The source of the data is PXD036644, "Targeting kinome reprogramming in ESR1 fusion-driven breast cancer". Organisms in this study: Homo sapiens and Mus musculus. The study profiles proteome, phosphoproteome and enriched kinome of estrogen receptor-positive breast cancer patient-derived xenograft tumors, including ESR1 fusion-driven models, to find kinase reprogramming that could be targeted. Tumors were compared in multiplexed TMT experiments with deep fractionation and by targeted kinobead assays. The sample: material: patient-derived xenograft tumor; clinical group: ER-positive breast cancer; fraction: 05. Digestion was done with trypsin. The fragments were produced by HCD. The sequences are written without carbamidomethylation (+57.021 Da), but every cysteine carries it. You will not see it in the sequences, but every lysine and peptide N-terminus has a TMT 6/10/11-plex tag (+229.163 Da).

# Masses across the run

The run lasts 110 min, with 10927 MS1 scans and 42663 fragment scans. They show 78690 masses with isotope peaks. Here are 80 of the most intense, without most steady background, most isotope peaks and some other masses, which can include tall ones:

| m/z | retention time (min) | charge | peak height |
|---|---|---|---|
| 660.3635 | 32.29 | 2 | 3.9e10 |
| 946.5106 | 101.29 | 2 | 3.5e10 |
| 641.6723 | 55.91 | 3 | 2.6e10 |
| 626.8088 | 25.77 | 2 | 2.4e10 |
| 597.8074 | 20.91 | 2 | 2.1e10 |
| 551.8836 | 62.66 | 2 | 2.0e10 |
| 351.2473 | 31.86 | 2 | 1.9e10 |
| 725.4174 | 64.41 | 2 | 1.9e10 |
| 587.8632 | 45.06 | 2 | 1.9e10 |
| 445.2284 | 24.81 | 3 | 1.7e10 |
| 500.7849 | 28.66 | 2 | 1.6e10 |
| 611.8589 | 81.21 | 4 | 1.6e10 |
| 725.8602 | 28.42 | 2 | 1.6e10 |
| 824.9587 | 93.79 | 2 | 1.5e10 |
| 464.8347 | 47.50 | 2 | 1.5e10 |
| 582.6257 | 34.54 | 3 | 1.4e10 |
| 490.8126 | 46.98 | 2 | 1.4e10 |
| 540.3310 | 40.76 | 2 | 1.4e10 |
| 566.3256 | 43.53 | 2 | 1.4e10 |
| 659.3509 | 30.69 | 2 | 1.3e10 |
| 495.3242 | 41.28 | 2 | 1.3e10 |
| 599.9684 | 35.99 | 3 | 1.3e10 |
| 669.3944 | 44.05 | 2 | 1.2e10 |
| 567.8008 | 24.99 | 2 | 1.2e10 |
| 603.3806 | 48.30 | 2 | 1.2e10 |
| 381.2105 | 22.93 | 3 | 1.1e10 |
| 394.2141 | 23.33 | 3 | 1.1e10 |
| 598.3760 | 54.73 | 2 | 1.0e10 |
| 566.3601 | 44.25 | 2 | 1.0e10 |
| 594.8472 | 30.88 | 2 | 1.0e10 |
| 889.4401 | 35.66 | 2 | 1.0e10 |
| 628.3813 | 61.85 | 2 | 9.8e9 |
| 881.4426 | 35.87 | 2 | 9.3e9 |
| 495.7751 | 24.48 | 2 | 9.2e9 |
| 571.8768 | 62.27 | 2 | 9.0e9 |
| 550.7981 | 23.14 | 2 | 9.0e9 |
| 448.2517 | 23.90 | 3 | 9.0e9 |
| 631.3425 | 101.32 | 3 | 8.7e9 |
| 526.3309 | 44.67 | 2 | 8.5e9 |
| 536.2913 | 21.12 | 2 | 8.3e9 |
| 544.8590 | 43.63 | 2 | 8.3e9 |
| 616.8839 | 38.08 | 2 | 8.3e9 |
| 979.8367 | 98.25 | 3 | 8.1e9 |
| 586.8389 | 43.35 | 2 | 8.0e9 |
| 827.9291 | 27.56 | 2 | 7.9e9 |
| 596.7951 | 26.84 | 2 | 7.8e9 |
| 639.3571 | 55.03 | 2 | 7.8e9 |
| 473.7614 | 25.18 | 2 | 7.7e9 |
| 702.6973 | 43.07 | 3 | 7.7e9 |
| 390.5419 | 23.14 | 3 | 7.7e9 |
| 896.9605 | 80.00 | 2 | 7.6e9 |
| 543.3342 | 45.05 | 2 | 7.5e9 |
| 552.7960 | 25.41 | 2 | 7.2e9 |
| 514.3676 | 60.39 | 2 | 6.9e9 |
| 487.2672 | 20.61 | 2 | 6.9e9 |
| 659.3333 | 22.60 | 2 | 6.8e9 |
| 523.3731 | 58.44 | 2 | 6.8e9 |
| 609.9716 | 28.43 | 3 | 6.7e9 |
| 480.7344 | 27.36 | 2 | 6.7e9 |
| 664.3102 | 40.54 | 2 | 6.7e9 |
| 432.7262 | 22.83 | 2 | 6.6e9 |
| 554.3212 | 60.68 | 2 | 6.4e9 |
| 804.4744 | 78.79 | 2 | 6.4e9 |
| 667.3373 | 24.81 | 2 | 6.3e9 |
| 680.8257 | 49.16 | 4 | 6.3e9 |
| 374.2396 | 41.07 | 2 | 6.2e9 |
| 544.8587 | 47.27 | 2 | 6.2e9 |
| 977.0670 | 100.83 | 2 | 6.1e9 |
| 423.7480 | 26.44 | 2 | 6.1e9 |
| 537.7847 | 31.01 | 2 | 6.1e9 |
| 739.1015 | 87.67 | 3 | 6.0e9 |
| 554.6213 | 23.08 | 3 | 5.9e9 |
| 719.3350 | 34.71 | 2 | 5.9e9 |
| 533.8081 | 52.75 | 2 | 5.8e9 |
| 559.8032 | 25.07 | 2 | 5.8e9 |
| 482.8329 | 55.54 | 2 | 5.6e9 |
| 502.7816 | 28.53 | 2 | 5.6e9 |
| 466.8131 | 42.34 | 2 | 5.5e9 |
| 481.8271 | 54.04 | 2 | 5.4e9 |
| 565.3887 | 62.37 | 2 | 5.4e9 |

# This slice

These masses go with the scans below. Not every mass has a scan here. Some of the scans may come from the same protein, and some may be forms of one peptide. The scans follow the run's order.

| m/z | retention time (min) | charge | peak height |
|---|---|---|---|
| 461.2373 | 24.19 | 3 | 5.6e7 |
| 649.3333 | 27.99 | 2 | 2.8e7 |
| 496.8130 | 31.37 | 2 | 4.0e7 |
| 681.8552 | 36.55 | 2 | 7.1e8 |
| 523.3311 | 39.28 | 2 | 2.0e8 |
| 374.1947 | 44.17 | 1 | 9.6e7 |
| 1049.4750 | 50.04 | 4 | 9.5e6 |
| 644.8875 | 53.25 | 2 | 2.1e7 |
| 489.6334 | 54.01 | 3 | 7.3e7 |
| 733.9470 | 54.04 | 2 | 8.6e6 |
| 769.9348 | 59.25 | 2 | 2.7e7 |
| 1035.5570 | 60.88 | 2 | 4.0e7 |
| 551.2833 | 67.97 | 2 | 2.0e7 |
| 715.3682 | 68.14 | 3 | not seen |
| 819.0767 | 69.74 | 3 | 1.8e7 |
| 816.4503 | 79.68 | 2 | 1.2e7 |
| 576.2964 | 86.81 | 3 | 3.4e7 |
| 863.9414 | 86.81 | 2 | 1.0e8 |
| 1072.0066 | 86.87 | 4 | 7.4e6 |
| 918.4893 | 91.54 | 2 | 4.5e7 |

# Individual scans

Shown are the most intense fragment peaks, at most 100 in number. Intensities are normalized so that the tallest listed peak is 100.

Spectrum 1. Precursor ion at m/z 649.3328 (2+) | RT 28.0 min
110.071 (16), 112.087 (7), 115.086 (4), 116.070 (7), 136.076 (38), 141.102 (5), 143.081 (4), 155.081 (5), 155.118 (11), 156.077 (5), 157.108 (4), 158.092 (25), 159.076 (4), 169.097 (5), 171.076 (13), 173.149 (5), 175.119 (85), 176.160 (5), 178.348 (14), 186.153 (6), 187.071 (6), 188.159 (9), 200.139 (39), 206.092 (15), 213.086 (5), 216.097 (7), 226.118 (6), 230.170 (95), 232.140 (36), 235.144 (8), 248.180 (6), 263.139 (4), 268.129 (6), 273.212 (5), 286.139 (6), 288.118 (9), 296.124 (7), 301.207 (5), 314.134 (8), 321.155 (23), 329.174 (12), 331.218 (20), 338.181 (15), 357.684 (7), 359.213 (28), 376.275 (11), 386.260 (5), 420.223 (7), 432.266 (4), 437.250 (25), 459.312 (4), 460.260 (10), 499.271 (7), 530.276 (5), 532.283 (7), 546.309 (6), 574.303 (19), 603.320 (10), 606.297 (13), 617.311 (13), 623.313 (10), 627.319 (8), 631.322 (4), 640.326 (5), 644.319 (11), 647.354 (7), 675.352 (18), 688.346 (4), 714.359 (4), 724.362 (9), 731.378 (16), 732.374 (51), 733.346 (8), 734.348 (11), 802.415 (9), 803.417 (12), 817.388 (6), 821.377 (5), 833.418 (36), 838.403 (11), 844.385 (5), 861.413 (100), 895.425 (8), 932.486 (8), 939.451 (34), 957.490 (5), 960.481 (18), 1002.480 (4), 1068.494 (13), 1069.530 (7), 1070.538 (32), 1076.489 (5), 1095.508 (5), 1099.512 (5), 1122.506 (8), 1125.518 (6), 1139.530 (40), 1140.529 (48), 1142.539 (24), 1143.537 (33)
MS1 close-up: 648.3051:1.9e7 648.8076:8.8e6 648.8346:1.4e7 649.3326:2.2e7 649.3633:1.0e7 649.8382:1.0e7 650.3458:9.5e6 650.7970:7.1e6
Best hit: ETNTGEVYR (very high, 99%)
From: Small nuclear ribonucleoprotein Sm D3 (SNRPD3, P62318)
Peak identities:
Imm-R-NH3 112.087
Imm-Y 136.076
y1-H2O 157.108
y1-NH3 158.092
internal TG 159.076
y1 175.119
internal GE 187.071
internal TN 216.097
tag ion 230.170
internal VY-CO 235.144
internal VY 263.139
internal GEV-H2O 268.129
internal GEV 286.139
internal TGE 288.118
y2-NH3 321.155
a1 331.218
y2 338.181
b1 359.213
y3-NH3 420.223
a2 432.266
y3 437.250
b2 460.260
a3 546.309
b3 574.303
y5 623.313
p-H2O^2+ 640.326
a4 647.354
b4 675.352
b5-H2O 714.359
y6 724.362
b5 732.374
y7-NH3 821.377
a6 833.418
y7 838.403
b6-NH3 844.385
b6 861.413
a7 932.486
y8 939.451
b7 960.481

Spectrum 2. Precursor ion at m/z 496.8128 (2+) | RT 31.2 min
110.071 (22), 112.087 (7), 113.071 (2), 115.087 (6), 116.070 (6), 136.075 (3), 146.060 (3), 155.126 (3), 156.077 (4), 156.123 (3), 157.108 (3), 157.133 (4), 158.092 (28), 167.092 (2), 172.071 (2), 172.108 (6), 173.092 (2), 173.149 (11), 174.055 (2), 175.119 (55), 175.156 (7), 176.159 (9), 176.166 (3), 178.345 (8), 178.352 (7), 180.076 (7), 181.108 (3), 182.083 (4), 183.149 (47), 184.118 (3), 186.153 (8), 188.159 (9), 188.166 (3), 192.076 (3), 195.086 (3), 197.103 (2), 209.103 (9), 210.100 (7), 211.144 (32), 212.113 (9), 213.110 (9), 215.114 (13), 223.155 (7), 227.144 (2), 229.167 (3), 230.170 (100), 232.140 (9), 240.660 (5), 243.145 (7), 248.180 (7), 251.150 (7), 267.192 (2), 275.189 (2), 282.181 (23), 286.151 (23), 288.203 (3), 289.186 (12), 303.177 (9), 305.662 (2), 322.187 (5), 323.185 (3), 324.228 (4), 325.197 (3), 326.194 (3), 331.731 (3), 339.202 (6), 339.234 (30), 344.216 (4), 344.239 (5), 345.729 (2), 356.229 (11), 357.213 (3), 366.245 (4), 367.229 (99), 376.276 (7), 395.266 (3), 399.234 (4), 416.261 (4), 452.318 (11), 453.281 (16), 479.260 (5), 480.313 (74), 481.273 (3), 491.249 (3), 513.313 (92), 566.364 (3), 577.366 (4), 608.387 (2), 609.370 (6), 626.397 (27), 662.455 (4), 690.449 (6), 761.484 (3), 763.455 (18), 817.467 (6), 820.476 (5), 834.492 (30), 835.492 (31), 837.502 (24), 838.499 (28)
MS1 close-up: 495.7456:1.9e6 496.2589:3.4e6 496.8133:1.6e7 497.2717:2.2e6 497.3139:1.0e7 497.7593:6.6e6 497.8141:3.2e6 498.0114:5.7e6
Best hit: HIPIAGR (moderate, 80%) / HLPLAGR (very low, 15%)
From: Actin-related protein 3 (ACTR3, P61158) (or a close relative)
Peak identities for the first candidate:
Imm-H 110.071
Imm-R-NH3 112.087
y1-H2O 157.108
y1-NH3 158.092
y1 175.119
internal IP-CO 183.149
internal IP 211.144
y2-NH3 215.114
tag ion 230.170
y2 232.140
internal PIA 282.181
y3-NH3 286.151
y3 303.177
internal IPI 324.228
internal PIAG 339.202
a1 339.234
b4^2+ 345.729
b1 367.229
internal IPIA 395.266
y4-NH3 399.234
y4 416.261
a2 452.318
b2 480.313
y5 513.313
b3 577.366
y6-NH3 609.370
y6 626.397
a4 662.455
b4 690.449
b5 761.484

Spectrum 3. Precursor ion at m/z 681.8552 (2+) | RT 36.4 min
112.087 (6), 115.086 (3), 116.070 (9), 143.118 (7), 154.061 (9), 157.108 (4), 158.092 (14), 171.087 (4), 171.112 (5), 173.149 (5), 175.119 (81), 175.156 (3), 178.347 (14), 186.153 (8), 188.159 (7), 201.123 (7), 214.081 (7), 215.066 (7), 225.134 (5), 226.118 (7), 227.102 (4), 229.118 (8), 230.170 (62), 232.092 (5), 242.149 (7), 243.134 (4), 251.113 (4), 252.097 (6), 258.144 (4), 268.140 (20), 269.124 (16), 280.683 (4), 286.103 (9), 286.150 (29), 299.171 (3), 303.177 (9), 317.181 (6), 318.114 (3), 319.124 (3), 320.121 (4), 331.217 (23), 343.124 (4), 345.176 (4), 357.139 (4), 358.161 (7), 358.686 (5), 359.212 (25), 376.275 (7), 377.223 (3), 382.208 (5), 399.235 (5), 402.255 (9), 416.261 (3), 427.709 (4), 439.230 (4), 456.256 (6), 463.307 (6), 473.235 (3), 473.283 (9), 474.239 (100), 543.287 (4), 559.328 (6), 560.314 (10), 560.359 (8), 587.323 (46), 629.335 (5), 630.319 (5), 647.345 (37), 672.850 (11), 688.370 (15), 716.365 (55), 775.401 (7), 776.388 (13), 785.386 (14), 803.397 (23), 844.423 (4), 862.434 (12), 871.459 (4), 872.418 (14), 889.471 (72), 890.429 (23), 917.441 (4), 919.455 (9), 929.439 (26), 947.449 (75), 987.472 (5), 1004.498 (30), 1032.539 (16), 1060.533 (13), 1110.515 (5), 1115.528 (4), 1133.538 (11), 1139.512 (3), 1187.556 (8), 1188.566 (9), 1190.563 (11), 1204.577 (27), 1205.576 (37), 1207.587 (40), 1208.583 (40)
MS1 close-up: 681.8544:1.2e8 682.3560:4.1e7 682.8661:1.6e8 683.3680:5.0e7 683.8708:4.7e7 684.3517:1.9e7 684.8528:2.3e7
Best hit: EDLESSGLQR (very high, 99%)
From: Jupiter microtubule associated homolog 1 (JPT1, Q9UK76)
Peak identities:
Imm-R-NH3 112.087
internal GL-CO 143.118
y1-H2O 157.108
y1-NH3 158.092
internal GL 171.112
y1 175.119
internal DL-CO 201.123
internal SSG-H2O 214.081
internal DL 229.118
tag ion 230.170
internal SSG 232.092
internal LQ 242.149
internal LE 243.134
internal SGL 258.144
y2-NH3 286.150
internal GLQ 299.171
y2 303.177
a1 331.217
internal SSGL 345.176
internal DLE 358.161
b1 359.212
y3-NH3 399.235
y3 416.261
y4-NH3 456.256
y4 473.283
b2 474.239
y5-NH3 543.287
a3 559.328
y5 560.314
b3 587.323
y6-H2O 629.335
y6-NH3 630.319
y6 647.345
p-H2O^2+ 672.850
a4 688.370
b4 716.365
a5 775.401
y7 776.388
b5-H2O 785.386
b5 803.397
a6 862.434
y8-H2O 871.459
b6-H2O 872.418
y8 889.471
b6 890.429
a7 919.455
b7-H2O 929.439
b7 947.449
y9-NH3 987.472
y9 1004.498
a8 1032.539
b8 1060.533

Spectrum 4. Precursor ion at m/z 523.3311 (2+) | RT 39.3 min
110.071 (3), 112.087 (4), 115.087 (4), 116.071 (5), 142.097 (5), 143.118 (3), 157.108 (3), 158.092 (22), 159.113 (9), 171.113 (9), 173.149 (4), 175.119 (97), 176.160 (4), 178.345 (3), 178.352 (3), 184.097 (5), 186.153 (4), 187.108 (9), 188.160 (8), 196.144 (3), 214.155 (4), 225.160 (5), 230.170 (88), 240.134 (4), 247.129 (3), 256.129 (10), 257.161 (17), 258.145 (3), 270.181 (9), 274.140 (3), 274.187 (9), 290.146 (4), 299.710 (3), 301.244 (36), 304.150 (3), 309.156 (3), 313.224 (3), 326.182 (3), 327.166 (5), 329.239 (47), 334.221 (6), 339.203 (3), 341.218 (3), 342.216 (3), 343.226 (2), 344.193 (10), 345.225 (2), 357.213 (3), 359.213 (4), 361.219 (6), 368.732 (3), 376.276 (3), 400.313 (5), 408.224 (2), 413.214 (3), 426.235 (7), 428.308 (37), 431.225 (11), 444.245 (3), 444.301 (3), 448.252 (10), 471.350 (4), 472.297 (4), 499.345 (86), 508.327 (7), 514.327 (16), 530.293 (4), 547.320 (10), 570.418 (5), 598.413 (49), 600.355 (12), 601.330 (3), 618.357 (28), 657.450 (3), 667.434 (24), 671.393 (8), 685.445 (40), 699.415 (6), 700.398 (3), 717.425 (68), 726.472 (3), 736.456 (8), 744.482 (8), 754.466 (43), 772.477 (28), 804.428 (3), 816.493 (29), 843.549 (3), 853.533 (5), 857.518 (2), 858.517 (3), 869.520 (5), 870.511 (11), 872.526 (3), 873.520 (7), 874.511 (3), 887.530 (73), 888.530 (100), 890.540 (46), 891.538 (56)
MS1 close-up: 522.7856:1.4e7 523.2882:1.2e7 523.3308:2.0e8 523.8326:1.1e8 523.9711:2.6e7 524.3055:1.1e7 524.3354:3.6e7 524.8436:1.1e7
Best hit: VVAVSSVR (very high, 99%)
From: Zinc finger CCCH-type antiviral protein 1-like (ZC3HAV1L, Q96H79)
Peak identities:
Imm-R-NH3 112.087
internal VA-CO 143.118
y1-H2O 157.108
y1-NH3 158.092
internal VS-CO 159.113
internal VA 171.113
y1 175.119
internal VS 187.108
tag ion 230.170
internal AVS-H2O 240.134
internal VSS-H2O 256.129
y2-NH3 257.161
internal AVS 258.145
internal VAV 270.181
internal VSS 274.140
y2 274.187
a1 301.244
b1 329.239
y3-NH3 344.193
internal VAVS 357.213
y7^2+ 359.213
y3 361.219
a2 400.313
b2 428.308
y4-NH3 431.225
y4 448.252
a3 471.350
b3 499.345
p-H2O^2+ 514.327
y5-NH3 530.293
y5 547.320
a4 570.418
b4 598.413
y6-NH3 601.330
y6 618.357
a5 657.450
b5-H2O 667.434
b5 685.445
y7-H2O 699.415
y7-NH3 700.398
y7 717.425
a6 744.482
b6-H2O 754.466
b6 772.477
b7-H2O 853.533

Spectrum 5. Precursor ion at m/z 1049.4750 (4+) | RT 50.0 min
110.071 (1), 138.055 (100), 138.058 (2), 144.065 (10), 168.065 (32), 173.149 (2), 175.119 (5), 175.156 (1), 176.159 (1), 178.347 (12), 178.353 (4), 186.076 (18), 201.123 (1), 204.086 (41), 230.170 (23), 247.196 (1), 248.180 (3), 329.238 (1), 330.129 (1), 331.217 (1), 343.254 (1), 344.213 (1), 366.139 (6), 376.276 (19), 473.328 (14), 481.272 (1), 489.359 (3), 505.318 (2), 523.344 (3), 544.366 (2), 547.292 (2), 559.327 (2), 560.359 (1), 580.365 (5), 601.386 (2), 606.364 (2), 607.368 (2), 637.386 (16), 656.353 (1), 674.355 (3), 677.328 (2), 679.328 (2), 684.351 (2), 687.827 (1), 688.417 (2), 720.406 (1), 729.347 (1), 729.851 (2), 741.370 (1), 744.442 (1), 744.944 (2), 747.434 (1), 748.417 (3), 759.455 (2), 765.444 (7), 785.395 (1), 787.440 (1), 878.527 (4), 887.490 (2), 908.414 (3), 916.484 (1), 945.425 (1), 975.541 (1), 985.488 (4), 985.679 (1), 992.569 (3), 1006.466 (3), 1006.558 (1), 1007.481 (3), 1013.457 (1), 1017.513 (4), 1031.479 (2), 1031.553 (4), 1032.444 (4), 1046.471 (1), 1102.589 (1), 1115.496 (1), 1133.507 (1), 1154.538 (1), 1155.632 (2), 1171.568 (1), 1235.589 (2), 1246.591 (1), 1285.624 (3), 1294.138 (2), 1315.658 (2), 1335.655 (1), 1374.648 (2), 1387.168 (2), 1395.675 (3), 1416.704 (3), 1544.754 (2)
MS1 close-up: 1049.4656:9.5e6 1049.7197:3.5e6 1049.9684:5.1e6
Best hit: NHTCTSLQTCYNLQGGFK, glycosylated (about 1607 Da of glycan, composition uncertain), taking the precursor as the M+1 isotope peak (high, 90%)
From: Fibulin-5 (Fbln5, Q9WVH9, Mus musculus)
Peak identities:
Imm-H 110.071
HexNAc fragment oxonium 138.055
HexNAc fragment oxonium 144.065
HexNAc-2H2O oxonium 168.065
HexNAc-H2O oxonium 186.076
internal SL 201.123
HexNAc oxonium 204.086
tag ion 230.170
b1 344.213
HexHexNAc oxonium 366.139
y1 376.276
b2 481.272
y2 523.344
y3 580.365
y4 637.386
y5-NH3 748.417
y5 765.444
y6 878.527
y7-NH3 975.541
y7 992.569
b8-NH3 1154.538
y8 1155.632
b8 1171.568
Y0^2+ 1294.138
y9 1315.658
Y1^2+ 1395.675
y10 1416.704
y11 1544.754

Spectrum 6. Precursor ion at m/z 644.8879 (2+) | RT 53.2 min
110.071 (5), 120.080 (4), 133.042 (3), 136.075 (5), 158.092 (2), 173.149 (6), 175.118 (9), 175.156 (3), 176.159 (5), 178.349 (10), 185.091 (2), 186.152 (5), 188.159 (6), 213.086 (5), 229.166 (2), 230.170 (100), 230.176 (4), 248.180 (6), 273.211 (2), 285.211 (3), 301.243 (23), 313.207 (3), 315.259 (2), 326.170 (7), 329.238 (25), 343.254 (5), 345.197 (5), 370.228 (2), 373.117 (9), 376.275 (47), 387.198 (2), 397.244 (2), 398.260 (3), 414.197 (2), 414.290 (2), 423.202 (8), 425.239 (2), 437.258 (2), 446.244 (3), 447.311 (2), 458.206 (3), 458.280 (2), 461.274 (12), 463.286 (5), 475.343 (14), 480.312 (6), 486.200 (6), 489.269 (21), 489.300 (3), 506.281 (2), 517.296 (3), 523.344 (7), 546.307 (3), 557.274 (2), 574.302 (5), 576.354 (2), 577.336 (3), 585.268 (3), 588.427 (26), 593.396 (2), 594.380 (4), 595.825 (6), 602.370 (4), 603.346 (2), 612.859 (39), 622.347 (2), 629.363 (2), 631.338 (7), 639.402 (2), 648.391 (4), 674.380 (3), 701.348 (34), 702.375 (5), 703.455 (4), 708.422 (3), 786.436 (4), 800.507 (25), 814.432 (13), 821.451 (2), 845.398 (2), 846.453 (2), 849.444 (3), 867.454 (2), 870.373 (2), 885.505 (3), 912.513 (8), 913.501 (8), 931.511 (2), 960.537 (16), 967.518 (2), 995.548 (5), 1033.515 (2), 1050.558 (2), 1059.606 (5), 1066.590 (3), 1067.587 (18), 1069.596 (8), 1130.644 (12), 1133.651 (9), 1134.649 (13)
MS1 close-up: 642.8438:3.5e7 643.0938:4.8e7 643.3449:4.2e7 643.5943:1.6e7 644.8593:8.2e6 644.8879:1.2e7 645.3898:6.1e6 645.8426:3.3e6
Best hit: VCPDLVK (very high, 99%)
From: Actin-related protein 3 (ACTR3, P61158)
Peak identities:
Imm-C(cam) 133.042
tag ion 230.170
a1 301.243
internal PDL 326.170
b1 329.238
internal CPD 373.117
y1 376.275
internal PDLV 425.239
a2 461.274
y2 475.343
internal CPDL 486.200
b2 489.269
y3 588.427
b4 701.348
y4 703.455
a5 786.436
y5 800.507
b5 814.432
a6 885.505
b6 913.501
y6 960.537

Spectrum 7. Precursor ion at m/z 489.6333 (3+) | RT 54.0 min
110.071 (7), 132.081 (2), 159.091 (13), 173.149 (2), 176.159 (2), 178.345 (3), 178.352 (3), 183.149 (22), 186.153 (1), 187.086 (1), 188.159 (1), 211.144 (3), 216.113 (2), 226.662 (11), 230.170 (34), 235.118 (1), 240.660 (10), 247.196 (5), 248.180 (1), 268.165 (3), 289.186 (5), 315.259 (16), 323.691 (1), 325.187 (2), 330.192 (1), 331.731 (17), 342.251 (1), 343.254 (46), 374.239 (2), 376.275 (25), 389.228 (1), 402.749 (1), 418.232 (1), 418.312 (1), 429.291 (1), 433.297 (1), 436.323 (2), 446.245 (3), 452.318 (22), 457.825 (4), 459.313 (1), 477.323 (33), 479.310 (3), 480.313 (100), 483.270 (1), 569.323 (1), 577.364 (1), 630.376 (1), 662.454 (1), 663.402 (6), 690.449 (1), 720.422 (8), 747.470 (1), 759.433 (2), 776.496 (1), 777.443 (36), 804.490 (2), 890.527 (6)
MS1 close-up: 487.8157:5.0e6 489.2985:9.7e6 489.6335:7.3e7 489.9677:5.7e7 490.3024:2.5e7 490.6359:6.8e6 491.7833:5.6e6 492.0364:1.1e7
Best hit: LHPLGGWTK (very high, 99%)
From: Bifunctional 3'-phosphoadenosine 5'-phosphosulfate synthase 1 (Papss1, Q60967, Mus musculus) (or a close relative)
Peak identities:
Imm-H 110.071
Imm-W 159.091
internal PL-CO 183.149
internal PL 211.144
tag ion 230.170
internal HP 235.118
b2^2+ 240.660
internal PLG 268.165
b3^2+ 289.186
a1 315.259
y3-NH3^2+ 323.691
internal PLGG 325.187
b1 343.254
b5^2+ 374.239
y1 376.275
y5^2+ 389.228
b6^2+ 402.749
a2 452.318
y2-H2O 459.313
y2 477.323
b2 480.313
b3 577.364
a4 662.454
y3 663.402
b4 690.449
y4 720.422
b5 747.470
y5-H2O 759.433
a6 776.496
y5 777.443
b6 804.490
y6 890.527

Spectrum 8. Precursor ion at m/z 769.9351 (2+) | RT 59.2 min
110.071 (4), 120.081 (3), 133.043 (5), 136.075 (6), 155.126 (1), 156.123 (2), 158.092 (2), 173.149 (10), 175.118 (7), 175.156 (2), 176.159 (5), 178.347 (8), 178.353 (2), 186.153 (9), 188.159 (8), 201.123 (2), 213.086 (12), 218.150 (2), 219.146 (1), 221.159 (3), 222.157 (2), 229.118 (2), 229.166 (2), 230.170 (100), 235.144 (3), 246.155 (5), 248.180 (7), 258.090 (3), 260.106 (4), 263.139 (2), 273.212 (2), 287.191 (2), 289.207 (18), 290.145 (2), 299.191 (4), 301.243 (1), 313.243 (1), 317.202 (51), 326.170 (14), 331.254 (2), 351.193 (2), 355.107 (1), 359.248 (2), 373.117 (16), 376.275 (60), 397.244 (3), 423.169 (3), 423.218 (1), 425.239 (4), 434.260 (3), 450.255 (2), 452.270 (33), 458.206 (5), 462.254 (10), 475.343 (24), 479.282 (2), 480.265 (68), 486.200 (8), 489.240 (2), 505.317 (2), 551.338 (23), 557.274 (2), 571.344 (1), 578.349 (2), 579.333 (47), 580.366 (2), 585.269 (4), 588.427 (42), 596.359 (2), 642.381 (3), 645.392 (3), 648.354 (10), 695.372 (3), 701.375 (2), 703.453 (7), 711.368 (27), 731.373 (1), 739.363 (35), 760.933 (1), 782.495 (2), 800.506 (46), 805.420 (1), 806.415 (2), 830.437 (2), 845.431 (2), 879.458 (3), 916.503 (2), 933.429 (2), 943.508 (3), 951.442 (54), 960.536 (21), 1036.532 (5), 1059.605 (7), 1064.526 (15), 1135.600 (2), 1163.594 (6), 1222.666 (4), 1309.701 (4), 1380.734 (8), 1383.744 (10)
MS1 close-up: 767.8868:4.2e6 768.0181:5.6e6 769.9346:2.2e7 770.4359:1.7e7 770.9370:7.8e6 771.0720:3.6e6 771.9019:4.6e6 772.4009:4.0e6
Against scan 6, this peptide measures about 250.09 Da heavier. The peaks in common include scan 6's y1, y2, y3, y4, y5 and y6. Moved by the same mass: that scan's b1 to 579.333 (b3 here), b2 to 739.363 (b4 here), b4 to 951.442 (b6 here), b5 to 1064.526 (b7 here), b6 to 1163.594 (b8 here).
Best hit: SYVCPDLVK (very high, 99%)
From: Actin-related protein 3 (ACTR3, P61158)
Peak identities:
Imm-C(cam) 133.043
Imm-Y 136.075
internal DL-CO 201.123
internal PD 213.086
internal DL 229.118
tag ion 230.170
internal YV-CO 235.144
internal CP 258.090
internal VC 260.106
internal YV 263.139
a1 289.207
b1 317.202
internal PDL 326.170
y1-NH3 359.248
internal CPD 373.117
y1 376.275
internal YVC 423.169
internal PDLV 425.239
a2 452.270
b2-H2O 462.254
y2 475.343
b2 480.265
internal CPDL 486.200
a3 551.338
b3 579.333
y3 588.427
y4 703.453
a4 711.368
b4 739.363
p-H2O^2+ 760.933
y5-H2O 782.495
y5 800.506
b6-H2O 933.429
y6-NH3 943.508
b6 951.442
y6 960.536
a7 1036.532
y7 1059.605
b7 1064.526
a8 1135.600
b8 1163.594
y8 1222.666

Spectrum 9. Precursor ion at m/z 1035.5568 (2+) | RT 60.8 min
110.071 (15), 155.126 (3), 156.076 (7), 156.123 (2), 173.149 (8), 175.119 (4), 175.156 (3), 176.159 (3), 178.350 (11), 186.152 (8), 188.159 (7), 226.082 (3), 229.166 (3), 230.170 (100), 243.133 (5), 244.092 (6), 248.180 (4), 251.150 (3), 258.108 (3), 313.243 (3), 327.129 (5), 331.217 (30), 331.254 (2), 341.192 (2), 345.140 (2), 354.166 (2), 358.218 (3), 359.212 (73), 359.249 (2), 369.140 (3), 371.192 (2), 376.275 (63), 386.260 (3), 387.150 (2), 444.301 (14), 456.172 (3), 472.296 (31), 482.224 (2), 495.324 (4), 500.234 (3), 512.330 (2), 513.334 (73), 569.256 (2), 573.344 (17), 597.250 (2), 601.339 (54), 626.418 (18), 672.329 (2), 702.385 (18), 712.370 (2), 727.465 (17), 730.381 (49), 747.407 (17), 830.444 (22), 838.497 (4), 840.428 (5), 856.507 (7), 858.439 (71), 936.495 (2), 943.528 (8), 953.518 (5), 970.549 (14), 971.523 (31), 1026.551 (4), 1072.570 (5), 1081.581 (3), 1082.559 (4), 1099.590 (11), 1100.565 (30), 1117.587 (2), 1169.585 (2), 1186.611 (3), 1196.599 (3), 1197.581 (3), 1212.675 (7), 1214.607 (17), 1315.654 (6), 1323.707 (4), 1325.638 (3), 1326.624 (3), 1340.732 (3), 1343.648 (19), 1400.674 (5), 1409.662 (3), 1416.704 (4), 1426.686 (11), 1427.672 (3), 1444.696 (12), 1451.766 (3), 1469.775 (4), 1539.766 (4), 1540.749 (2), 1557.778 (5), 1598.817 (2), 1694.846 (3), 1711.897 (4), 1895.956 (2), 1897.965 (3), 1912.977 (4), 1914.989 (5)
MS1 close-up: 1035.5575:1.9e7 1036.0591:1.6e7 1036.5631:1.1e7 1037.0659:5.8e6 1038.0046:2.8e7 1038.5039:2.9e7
Best hit: ELEEQLENETLHK (very high, 99%)
From: Shootin-1 (SHTN1, A0MZ66)
Peak identities:
Imm-H 110.071
internal EN-H2O 226.082
tag ion 230.170
internal LE 243.133
internal EN 244.092
internal LH 251.150
internal EQ 258.108
internal NET-H2O 327.129
a1 331.217
internal NET 345.140
b1 359.212
y1-NH3 359.249
internal EEQ-H2O 369.140
internal EQL 371.192
y1 376.275
internal EEQ 387.150
a2 444.301
b2 472.296
y2-H2O 495.324
internal LEEQ 500.234
y2 513.334
a3 573.344
b3 601.339
y3 626.418
a4 702.385
b4-H2O 712.370
y4 727.465
b4 730.381
a5 830.444
y5-H2O 838.497
b5-H2O 840.428
y5 856.507
b5 858.439
a6 943.528
b6-H2O 953.518
y6 970.549
b6 971.523
p-H2O^2+ 1026.551
a7 1072.570
y7-H2O 1081.581
b7-H2O 1082.559
y7 1099.590
b7 1100.565
a8 1186.611
b8-H2O 1196.599
b8-NH3 1197.581
y8 1212.675
b8 1214.607
a9 1315.654
y9-NH3 1323.707
b9-H2O 1325.638
b9-NH3 1326.624
y9 1340.732
b9 1343.648
a10 1416.704
b10-H2O 1426.686
b10-NH3 1427.672
b10 1444.696
y10-H2O 1451.766
y10 1469.775
b11-H2O 1539.766
b11-NH3 1540.749
b11 1557.778
y11 1598.817
b12 1694.846
y12 1711.897

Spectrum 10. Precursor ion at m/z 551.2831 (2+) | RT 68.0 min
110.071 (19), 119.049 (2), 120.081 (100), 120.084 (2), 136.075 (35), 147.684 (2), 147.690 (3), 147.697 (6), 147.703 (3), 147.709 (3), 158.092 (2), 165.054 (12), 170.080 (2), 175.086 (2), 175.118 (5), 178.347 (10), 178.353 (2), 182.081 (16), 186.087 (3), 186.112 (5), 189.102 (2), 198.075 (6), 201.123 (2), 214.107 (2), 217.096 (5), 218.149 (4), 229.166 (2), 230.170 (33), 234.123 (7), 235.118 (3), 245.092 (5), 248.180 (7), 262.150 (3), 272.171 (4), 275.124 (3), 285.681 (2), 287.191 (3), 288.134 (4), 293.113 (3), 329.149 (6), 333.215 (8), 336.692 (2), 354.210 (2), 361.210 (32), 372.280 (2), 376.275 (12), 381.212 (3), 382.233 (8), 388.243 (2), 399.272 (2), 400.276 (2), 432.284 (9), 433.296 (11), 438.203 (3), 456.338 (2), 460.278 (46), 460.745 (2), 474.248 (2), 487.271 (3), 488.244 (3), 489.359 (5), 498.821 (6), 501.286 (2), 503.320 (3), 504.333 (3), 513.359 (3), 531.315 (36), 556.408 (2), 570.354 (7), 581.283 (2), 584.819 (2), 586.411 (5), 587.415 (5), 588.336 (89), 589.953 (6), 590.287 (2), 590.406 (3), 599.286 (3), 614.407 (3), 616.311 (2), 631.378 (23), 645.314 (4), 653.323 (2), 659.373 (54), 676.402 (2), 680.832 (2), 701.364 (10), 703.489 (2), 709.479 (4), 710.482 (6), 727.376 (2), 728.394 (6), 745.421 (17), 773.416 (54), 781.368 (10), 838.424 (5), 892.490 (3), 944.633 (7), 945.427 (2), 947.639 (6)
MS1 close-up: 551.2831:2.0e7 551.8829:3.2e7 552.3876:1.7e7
Best hit: MVAGANFY (very high, 99%)
From: Bifunctional 3'-phosphoadenosine 5'-phosphosulfate synthase 1 (Papss1, Q60967, Mus musculus)
Peak identities:
Imm-F 120.081
Imm-Y 136.075
internal AN-CO 158.092
y1 182.081
internal AN 186.087
tag ion 230.170
y2 329.149
a1 333.215
b1 361.210
a2 432.284
b2 460.278
a3 503.320
b3 531.315
b4 588.336
a5 631.378
b5 659.373
a6 745.421
b6 773.416

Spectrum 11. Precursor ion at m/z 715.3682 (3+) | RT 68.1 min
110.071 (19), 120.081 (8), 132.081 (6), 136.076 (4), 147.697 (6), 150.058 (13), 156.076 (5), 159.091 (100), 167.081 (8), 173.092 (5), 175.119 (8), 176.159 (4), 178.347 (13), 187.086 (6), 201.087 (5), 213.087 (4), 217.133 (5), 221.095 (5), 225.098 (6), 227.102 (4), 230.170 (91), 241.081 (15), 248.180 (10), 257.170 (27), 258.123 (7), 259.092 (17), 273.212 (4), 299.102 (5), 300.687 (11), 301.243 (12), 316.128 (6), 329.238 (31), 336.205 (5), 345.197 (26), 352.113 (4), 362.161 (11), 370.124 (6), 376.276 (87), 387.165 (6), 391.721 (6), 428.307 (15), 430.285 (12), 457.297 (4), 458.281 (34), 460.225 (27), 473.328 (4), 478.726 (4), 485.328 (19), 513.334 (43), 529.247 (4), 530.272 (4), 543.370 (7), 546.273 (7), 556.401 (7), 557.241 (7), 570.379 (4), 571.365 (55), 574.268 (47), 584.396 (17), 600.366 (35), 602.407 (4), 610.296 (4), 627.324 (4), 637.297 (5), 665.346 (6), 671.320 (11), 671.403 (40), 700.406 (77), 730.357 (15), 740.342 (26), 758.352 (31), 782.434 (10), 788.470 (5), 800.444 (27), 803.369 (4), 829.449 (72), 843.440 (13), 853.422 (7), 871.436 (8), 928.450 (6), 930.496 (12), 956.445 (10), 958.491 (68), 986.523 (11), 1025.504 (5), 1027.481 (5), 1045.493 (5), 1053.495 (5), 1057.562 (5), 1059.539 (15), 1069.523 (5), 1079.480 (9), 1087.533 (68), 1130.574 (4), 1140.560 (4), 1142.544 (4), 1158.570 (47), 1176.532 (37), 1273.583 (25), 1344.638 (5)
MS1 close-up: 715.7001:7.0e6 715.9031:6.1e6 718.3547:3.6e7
Best hit: DLLEEEEAWEASHK (very high, 99%)
From: E3 ubiquitin-protein ligase RAD18 (RAD18, Q9NS91)
Peak identities:
Imm-H 110.071
Imm-W 159.091
internal EA-CO 173.092
internal EA 201.087
internal SH 225.098
tag ion 230.170
internal EE-H2O 241.081
y2^2+ 257.170
internal AW 258.123
internal EE 259.092
y3^2+ 300.687
internal WE 316.128
y4^2+ 336.205
b1 345.197
y1 376.276
internal EAW 387.165
y5-H2O^2+ 391.721
a2 430.285
b2 458.281
y2 513.334
a3 543.370
b3 571.365
y3 600.366
y4 671.403
b4 700.406
y5-H2O 782.434
y5 800.444
b5 829.449
a6 930.496
b6 958.491
y6 986.523
y7 1057.562
a7 1059.539
b7-H2O 1069.523
b7 1087.533
a8 1130.574
b8-H2O 1140.560
b8 1158.570
b9 1344.638

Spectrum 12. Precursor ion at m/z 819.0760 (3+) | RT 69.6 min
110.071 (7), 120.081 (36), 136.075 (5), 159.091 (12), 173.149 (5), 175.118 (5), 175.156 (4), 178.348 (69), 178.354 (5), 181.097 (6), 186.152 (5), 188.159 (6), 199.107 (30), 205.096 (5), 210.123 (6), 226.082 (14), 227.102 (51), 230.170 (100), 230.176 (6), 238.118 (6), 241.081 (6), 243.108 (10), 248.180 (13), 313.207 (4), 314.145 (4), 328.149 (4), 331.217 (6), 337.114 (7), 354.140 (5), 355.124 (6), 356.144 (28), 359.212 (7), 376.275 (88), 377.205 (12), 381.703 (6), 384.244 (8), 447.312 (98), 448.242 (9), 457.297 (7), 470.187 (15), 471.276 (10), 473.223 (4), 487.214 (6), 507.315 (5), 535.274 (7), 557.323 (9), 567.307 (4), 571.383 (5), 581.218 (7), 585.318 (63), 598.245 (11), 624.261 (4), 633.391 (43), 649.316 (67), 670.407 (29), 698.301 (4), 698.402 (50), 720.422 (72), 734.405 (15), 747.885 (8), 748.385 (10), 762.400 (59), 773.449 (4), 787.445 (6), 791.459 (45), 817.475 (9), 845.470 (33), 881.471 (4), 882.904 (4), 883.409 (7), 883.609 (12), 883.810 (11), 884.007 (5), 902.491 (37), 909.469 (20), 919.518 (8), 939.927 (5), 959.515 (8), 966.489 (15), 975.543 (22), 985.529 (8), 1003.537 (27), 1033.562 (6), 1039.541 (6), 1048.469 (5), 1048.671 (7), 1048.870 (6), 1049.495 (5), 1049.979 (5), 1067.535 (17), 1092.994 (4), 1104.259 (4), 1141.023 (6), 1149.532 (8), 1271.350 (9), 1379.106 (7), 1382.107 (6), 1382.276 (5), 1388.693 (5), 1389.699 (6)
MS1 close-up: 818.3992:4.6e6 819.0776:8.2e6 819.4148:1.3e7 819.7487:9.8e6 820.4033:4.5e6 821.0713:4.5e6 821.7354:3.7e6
Best hit: M(ox)ASNIFGTPEENQASWAK (high, 90%)
From: Jupiter microtubule associated homolog 1 (JPT1, Q9UK76)
Peak identities:
Imm-F 120.081
Imm-W 159.091
internal TP-H2O 181.097
internal TP 199.107
internal FG 205.096
internal PE 227.102
tag ion 230.170
internal NQ 243.108
internal NQA 314.145
internal TPE 328.149
internal PEE 356.144
y1 376.275
b1 377.205
b2-CH4SO 384.244
y2 447.312
b2 448.242
internal PEEN 470.187
b3-CH4SO 471.276
b3 535.274
b4-CH4SO 585.318
internal PEENQ 598.245
y3 633.391
b4 649.316
b5-CH4SO 698.402
y4 720.422
a5 734.405
b5 762.400
y5-H2O 773.449
y5 791.459
b6-CH4SO 845.470
a6 881.471
y6-NH3 902.491
b6 909.469
y6 919.518
b7 966.489
b8-CH4SO 1003.537
y7 1033.562
a8 1039.541
b8 1067.535
y10 1388.693
y10 isotope 1389.699

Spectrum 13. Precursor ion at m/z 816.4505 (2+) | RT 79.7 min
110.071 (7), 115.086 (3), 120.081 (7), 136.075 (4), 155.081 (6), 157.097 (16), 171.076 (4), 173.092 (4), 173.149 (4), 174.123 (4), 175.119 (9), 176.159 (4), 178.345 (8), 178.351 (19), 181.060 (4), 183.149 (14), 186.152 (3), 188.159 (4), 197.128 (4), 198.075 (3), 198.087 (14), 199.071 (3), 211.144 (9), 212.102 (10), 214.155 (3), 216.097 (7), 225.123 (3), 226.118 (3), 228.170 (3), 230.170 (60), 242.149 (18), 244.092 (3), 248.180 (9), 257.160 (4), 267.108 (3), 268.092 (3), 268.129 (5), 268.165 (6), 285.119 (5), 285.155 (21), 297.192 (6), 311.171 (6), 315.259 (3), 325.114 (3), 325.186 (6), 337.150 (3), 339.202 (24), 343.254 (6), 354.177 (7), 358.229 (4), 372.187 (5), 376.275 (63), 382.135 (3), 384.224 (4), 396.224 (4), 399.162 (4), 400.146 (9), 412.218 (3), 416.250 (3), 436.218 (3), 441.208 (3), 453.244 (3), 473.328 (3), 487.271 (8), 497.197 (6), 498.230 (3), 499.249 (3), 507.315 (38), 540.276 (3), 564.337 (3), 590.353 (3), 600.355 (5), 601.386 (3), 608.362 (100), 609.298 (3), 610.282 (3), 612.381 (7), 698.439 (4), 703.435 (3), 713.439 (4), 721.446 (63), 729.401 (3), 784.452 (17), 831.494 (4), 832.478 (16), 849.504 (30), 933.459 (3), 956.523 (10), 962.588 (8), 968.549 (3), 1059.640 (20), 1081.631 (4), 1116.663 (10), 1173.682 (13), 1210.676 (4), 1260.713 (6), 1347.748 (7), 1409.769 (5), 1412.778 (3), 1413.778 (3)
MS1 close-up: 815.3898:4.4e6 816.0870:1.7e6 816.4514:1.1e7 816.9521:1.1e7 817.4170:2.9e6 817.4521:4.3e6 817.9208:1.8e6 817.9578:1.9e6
Best hit: unidentified

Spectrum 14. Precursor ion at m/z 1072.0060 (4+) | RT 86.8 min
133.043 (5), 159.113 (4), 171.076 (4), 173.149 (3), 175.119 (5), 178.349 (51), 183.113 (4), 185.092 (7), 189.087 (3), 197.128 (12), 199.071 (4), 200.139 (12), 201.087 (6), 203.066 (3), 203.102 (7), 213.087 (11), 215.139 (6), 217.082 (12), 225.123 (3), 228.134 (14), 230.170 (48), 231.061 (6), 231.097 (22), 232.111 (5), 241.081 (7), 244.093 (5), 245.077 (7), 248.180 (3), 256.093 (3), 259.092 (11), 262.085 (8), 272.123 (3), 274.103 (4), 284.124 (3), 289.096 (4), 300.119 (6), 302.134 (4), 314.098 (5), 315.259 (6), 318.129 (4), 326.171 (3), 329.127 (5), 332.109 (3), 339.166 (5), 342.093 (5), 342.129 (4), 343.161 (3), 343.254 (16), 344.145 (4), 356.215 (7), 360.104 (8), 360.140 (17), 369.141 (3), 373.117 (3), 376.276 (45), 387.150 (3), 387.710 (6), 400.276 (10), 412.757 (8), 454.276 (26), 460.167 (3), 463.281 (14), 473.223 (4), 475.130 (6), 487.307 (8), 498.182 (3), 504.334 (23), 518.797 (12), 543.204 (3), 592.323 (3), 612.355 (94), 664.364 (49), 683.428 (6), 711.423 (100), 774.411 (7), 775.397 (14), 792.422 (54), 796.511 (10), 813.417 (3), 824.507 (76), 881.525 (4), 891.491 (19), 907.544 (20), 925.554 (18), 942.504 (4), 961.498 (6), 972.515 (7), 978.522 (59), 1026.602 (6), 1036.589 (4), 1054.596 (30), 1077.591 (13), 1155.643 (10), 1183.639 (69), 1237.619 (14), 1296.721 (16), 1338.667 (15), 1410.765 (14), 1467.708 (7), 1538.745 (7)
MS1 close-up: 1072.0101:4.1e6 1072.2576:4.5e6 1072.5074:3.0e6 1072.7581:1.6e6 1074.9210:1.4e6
Best hit: LGPDVITEEINIDDEDSTTDTDGAAETCVSVQCQK selected as M+1 (very high, 99%)
From: Shootin-1 (SHTN1, A0MZ66)
Peak identities:
Imm-C(cam) 133.043
internal ST-H2O 171.076
internal PD-CO 185.092
internal ST 189.087
internal IT-H2O 197.128
internal TD-H2O 199.071
internal IN-CO 200.139
internal AE 201.087
internal DS 203.066
internal TT 203.102
internal PD 213.087
internal IT 215.139
internal TD 217.082
internal IN 228.134
tag ion 230.170
internal DD 231.061
internal TE 231.097
internal EE-H2O 241.081
internal DGA 244.093
internal DE 245.077
internal TDG-H2O 256.093
internal EE 259.092
internal TC 262.085
internal AAE 272.123
internal TDG 274.103
internal AET-H2O 284.124
internal QC 289.096
internal TTD-H2O 300.119
internal AET 302.134
internal EDS-H2O 314.098
a1 315.259
internal TTD 318.129
internal EDS 332.109
internal DDE-H2O 342.093
internal TEE-H2O 342.129
internal NID 343.161
b1 343.254
internal IDD 344.145
internal DDE 360.104
internal TEE 360.140
y1 376.276
b2 400.276
internal ITEE 473.223
internal DDED 475.130
y2-NH3 487.307
y2 504.334
b4 612.355
y3 664.364
a5 683.428
b5 711.423
y4-H2O 774.411
y4-NH3 775.397
y4 792.422
a6 796.511
b6 824.507
y5 891.491
b7-H2O 907.544
b7 925.554
y6-NH3 961.498
y6 978.522
a8 1026.602
b8-H2O 1036.589
b8 1054.596
y7 1077.591
a9 1155.643
b9 1183.639
y8 1237.619
b10 1296.721
y9 1338.667
b11 1410.765
y10 1467.708
y11 1538.745

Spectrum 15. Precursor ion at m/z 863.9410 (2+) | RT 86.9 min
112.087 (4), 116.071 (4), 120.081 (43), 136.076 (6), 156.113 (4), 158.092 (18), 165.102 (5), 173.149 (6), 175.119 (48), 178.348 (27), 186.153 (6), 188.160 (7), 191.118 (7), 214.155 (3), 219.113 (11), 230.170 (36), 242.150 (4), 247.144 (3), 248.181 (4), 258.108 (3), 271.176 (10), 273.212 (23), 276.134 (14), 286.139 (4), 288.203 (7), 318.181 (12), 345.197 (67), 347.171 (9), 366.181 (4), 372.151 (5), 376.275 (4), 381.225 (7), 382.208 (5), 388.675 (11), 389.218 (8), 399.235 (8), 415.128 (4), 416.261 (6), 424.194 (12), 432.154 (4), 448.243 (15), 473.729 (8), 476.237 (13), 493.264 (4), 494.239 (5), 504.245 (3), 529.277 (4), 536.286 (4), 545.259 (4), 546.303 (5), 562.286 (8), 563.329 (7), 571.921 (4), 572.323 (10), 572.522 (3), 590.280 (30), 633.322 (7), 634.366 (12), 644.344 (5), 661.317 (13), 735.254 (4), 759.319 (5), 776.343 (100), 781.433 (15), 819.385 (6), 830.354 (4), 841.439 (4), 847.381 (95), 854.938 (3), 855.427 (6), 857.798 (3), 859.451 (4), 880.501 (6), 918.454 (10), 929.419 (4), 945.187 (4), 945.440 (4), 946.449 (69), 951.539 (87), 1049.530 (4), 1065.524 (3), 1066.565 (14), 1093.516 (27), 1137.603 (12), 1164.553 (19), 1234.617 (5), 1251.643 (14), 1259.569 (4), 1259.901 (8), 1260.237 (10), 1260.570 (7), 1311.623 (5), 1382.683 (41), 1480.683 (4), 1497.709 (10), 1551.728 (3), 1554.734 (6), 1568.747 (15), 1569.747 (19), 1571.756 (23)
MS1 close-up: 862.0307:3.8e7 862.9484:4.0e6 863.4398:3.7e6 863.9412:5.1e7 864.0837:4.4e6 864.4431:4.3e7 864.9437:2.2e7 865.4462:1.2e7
Best hit: DMNADAVFAFQLR (very high, 99%)
From: Bifunctional 3'-phosphoadenosine 5'-phosphosulfate synthase 1 (Papss1, Q60967, Mus musculus) (or a close relative)
Peak identities:
Imm-R-NH3 112.087
Imm-F 120.081
y1-NH3 158.092
y1 175.119
internal FA-CO 191.118
internal QL-CO 214.155
internal FA 219.113
tag ion 230.170
internal QL 242.150
internal VF 247.144
internal ADA 258.108
y2-NH3 271.176
internal FQ 276.134
internal DAV 286.139
y2 288.203
internal AVF 318.181
b1 345.197
internal AFQ 347.171
internal FAF 366.181
internal NADA 372.151
internal FQL 389.218
y3-NH3 399.235
y3 416.261
internal MNAD 432.154
a2 448.243
b2 476.237
internal FAFQ 494.239
y4-NH3 546.303
a3 562.286
y4 563.329
b3 590.280
a4 633.322
y5 634.366
b4 661.317
b5-NH3 759.319
b5 776.343
y6 781.433
a6 819.385
b6-NH3 830.354
b6 847.381
p-H2O^2+ 854.938
p-NH3^2+ 855.427
y7 880.501
a7 918.454
b7-NH3 929.419
b7 946.449
y8 951.539
y9-NH3 1049.530
a8 1065.524
y9 1066.565
b8 1093.516
y10 1137.603
b9 1164.553
y11-NH3 1234.617
y11 1251.643
b10 1311.623
y12 1382.683

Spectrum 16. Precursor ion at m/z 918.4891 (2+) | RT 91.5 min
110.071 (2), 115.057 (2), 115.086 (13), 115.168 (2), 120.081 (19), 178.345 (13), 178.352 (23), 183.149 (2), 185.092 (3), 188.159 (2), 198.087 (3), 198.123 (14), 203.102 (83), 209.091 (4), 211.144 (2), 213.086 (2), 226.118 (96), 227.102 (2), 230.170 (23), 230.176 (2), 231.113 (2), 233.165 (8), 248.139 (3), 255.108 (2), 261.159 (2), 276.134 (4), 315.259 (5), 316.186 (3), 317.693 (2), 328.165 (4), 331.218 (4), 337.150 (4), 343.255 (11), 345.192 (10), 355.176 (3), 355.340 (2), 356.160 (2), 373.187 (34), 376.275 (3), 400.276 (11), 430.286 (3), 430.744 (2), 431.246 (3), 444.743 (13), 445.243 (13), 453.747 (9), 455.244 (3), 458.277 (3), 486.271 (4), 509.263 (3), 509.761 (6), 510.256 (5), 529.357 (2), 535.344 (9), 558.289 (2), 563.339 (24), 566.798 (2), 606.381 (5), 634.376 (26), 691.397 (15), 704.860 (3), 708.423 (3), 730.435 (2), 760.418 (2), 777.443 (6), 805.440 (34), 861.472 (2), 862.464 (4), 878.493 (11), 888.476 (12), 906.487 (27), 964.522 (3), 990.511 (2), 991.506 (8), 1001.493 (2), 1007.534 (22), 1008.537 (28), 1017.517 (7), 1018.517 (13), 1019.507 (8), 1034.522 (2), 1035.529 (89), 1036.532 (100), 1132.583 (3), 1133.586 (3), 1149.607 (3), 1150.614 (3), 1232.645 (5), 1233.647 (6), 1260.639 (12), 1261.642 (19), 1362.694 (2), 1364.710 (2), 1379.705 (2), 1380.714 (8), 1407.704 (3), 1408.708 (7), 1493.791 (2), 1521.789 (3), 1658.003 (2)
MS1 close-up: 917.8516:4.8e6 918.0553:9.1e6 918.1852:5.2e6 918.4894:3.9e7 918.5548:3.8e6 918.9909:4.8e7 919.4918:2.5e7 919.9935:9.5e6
Best hit: LGYAGNTEPQFIIPS (very high, 99%)
From: Actin-related protein 3 (ACTR3, P61158) (or a close relative)
Peak identities:
Imm-F 120.081
y2-H2O 185.092
y2 203.102
tag ion 230.170
a1 315.259
y3 316.186
b1 343.255
internal PQF 373.187
b2 400.276
internal PQFI 486.271
a3 535.344
b3 563.339
a4 606.381
b4 634.376
b5 691.397
a6 777.443
b6 805.440
a7 878.493
b7-H2O 888.476
b7 906.487
a8 1007.534
b8-H2O 1017.517
b8 1035.529
b8 isotope 1036.532
b9 1132.583
b9 isotope 1133.586
a10 1232.645
a10 isotope 1233.647
b10 1260.639
a11 1379.705
b11 1407.704

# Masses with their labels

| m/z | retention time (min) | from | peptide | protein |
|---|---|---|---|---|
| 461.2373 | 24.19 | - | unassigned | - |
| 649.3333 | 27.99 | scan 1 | ETNTGEVYR | SNRPD3 |
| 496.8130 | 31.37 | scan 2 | HIPIAGR (I or L uncertain) | ACTR3 (or a close relative) |
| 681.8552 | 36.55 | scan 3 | EDLESSGLQR | JPT1 |
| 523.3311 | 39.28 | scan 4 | VVAVSSVR | ZC3HAV1L |
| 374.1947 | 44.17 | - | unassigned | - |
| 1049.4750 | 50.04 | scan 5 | NHTCTSLQTCYNLQGGFK, glycosylated (about 1607 Da of glycan, composition uncertain), taking the precursor as the M+1 isotope peak | Fbln5 |
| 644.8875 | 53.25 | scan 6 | VCPDLVK | ACTR3 |
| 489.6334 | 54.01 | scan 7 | LHPLGGWTK | Papss1 (or a close relative) |
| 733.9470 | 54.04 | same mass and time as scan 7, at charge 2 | LHPLGGWTK | Papss1 (or a close relative) |
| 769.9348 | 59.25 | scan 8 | SYVCPDLVK | ACTR3 |
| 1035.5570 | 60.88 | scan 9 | ELEEQLENETLHK | SHTN1 |
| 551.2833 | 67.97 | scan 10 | MVAGANFY | Papss1 |
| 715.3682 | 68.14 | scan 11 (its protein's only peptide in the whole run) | DLLEEEEAWEASHK | RAD18 (rests on one peptide) |
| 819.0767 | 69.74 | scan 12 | M(ox)ASNIFGTPEENQASWAK | JPT1 |
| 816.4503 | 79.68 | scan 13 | unassigned | - |
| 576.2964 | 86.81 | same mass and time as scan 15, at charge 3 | DMNADAVFAFQLR | Papss1 (or a close relative) |
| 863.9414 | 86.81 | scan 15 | DMNADAVFAFQLR | Papss1 (or a close relative) |
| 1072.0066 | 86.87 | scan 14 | LGPDVITEEINIDDEDSTTDTDGAAETCVSVQCQK selected as M+1 | SHTN1 |
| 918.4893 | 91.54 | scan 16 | LGYAGNTEPQFIIPS | ACTR3 (or a close relative) |

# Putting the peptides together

- Scans 2, 6, 8 and 16: 4 peptides of Actin-related protein 3 (ACTR3, P61158). These scans cover residues 19-33, 192-198 and 232-240 of its 418 residues. 2 of the peptides could also come from a close relative.
- Scans 3 and 12: 2 peptides of Jupiter microtubule associated homolog 1 (JPT1, Q9UK76). These scans cover residues 47-64 and 75-84 of its 154 residues.
- Scans 7, 10 and 15: 3 peptides of Bifunctional 3'-phosphoadenosine 5'-phosphosulfate synthase 1 (Papss1, Q60967, Mus musculus). These scans cover residues 409-421, 451-459 and 511-518 of its 624 residues. 2 of the peptides could also come from a close relative.
- Scans 9 and 14: 2 peptides of Shootin-1 (SHTN1, A0MZ66). These scans cover residues 108-142 and 289-301 of its 631 residues.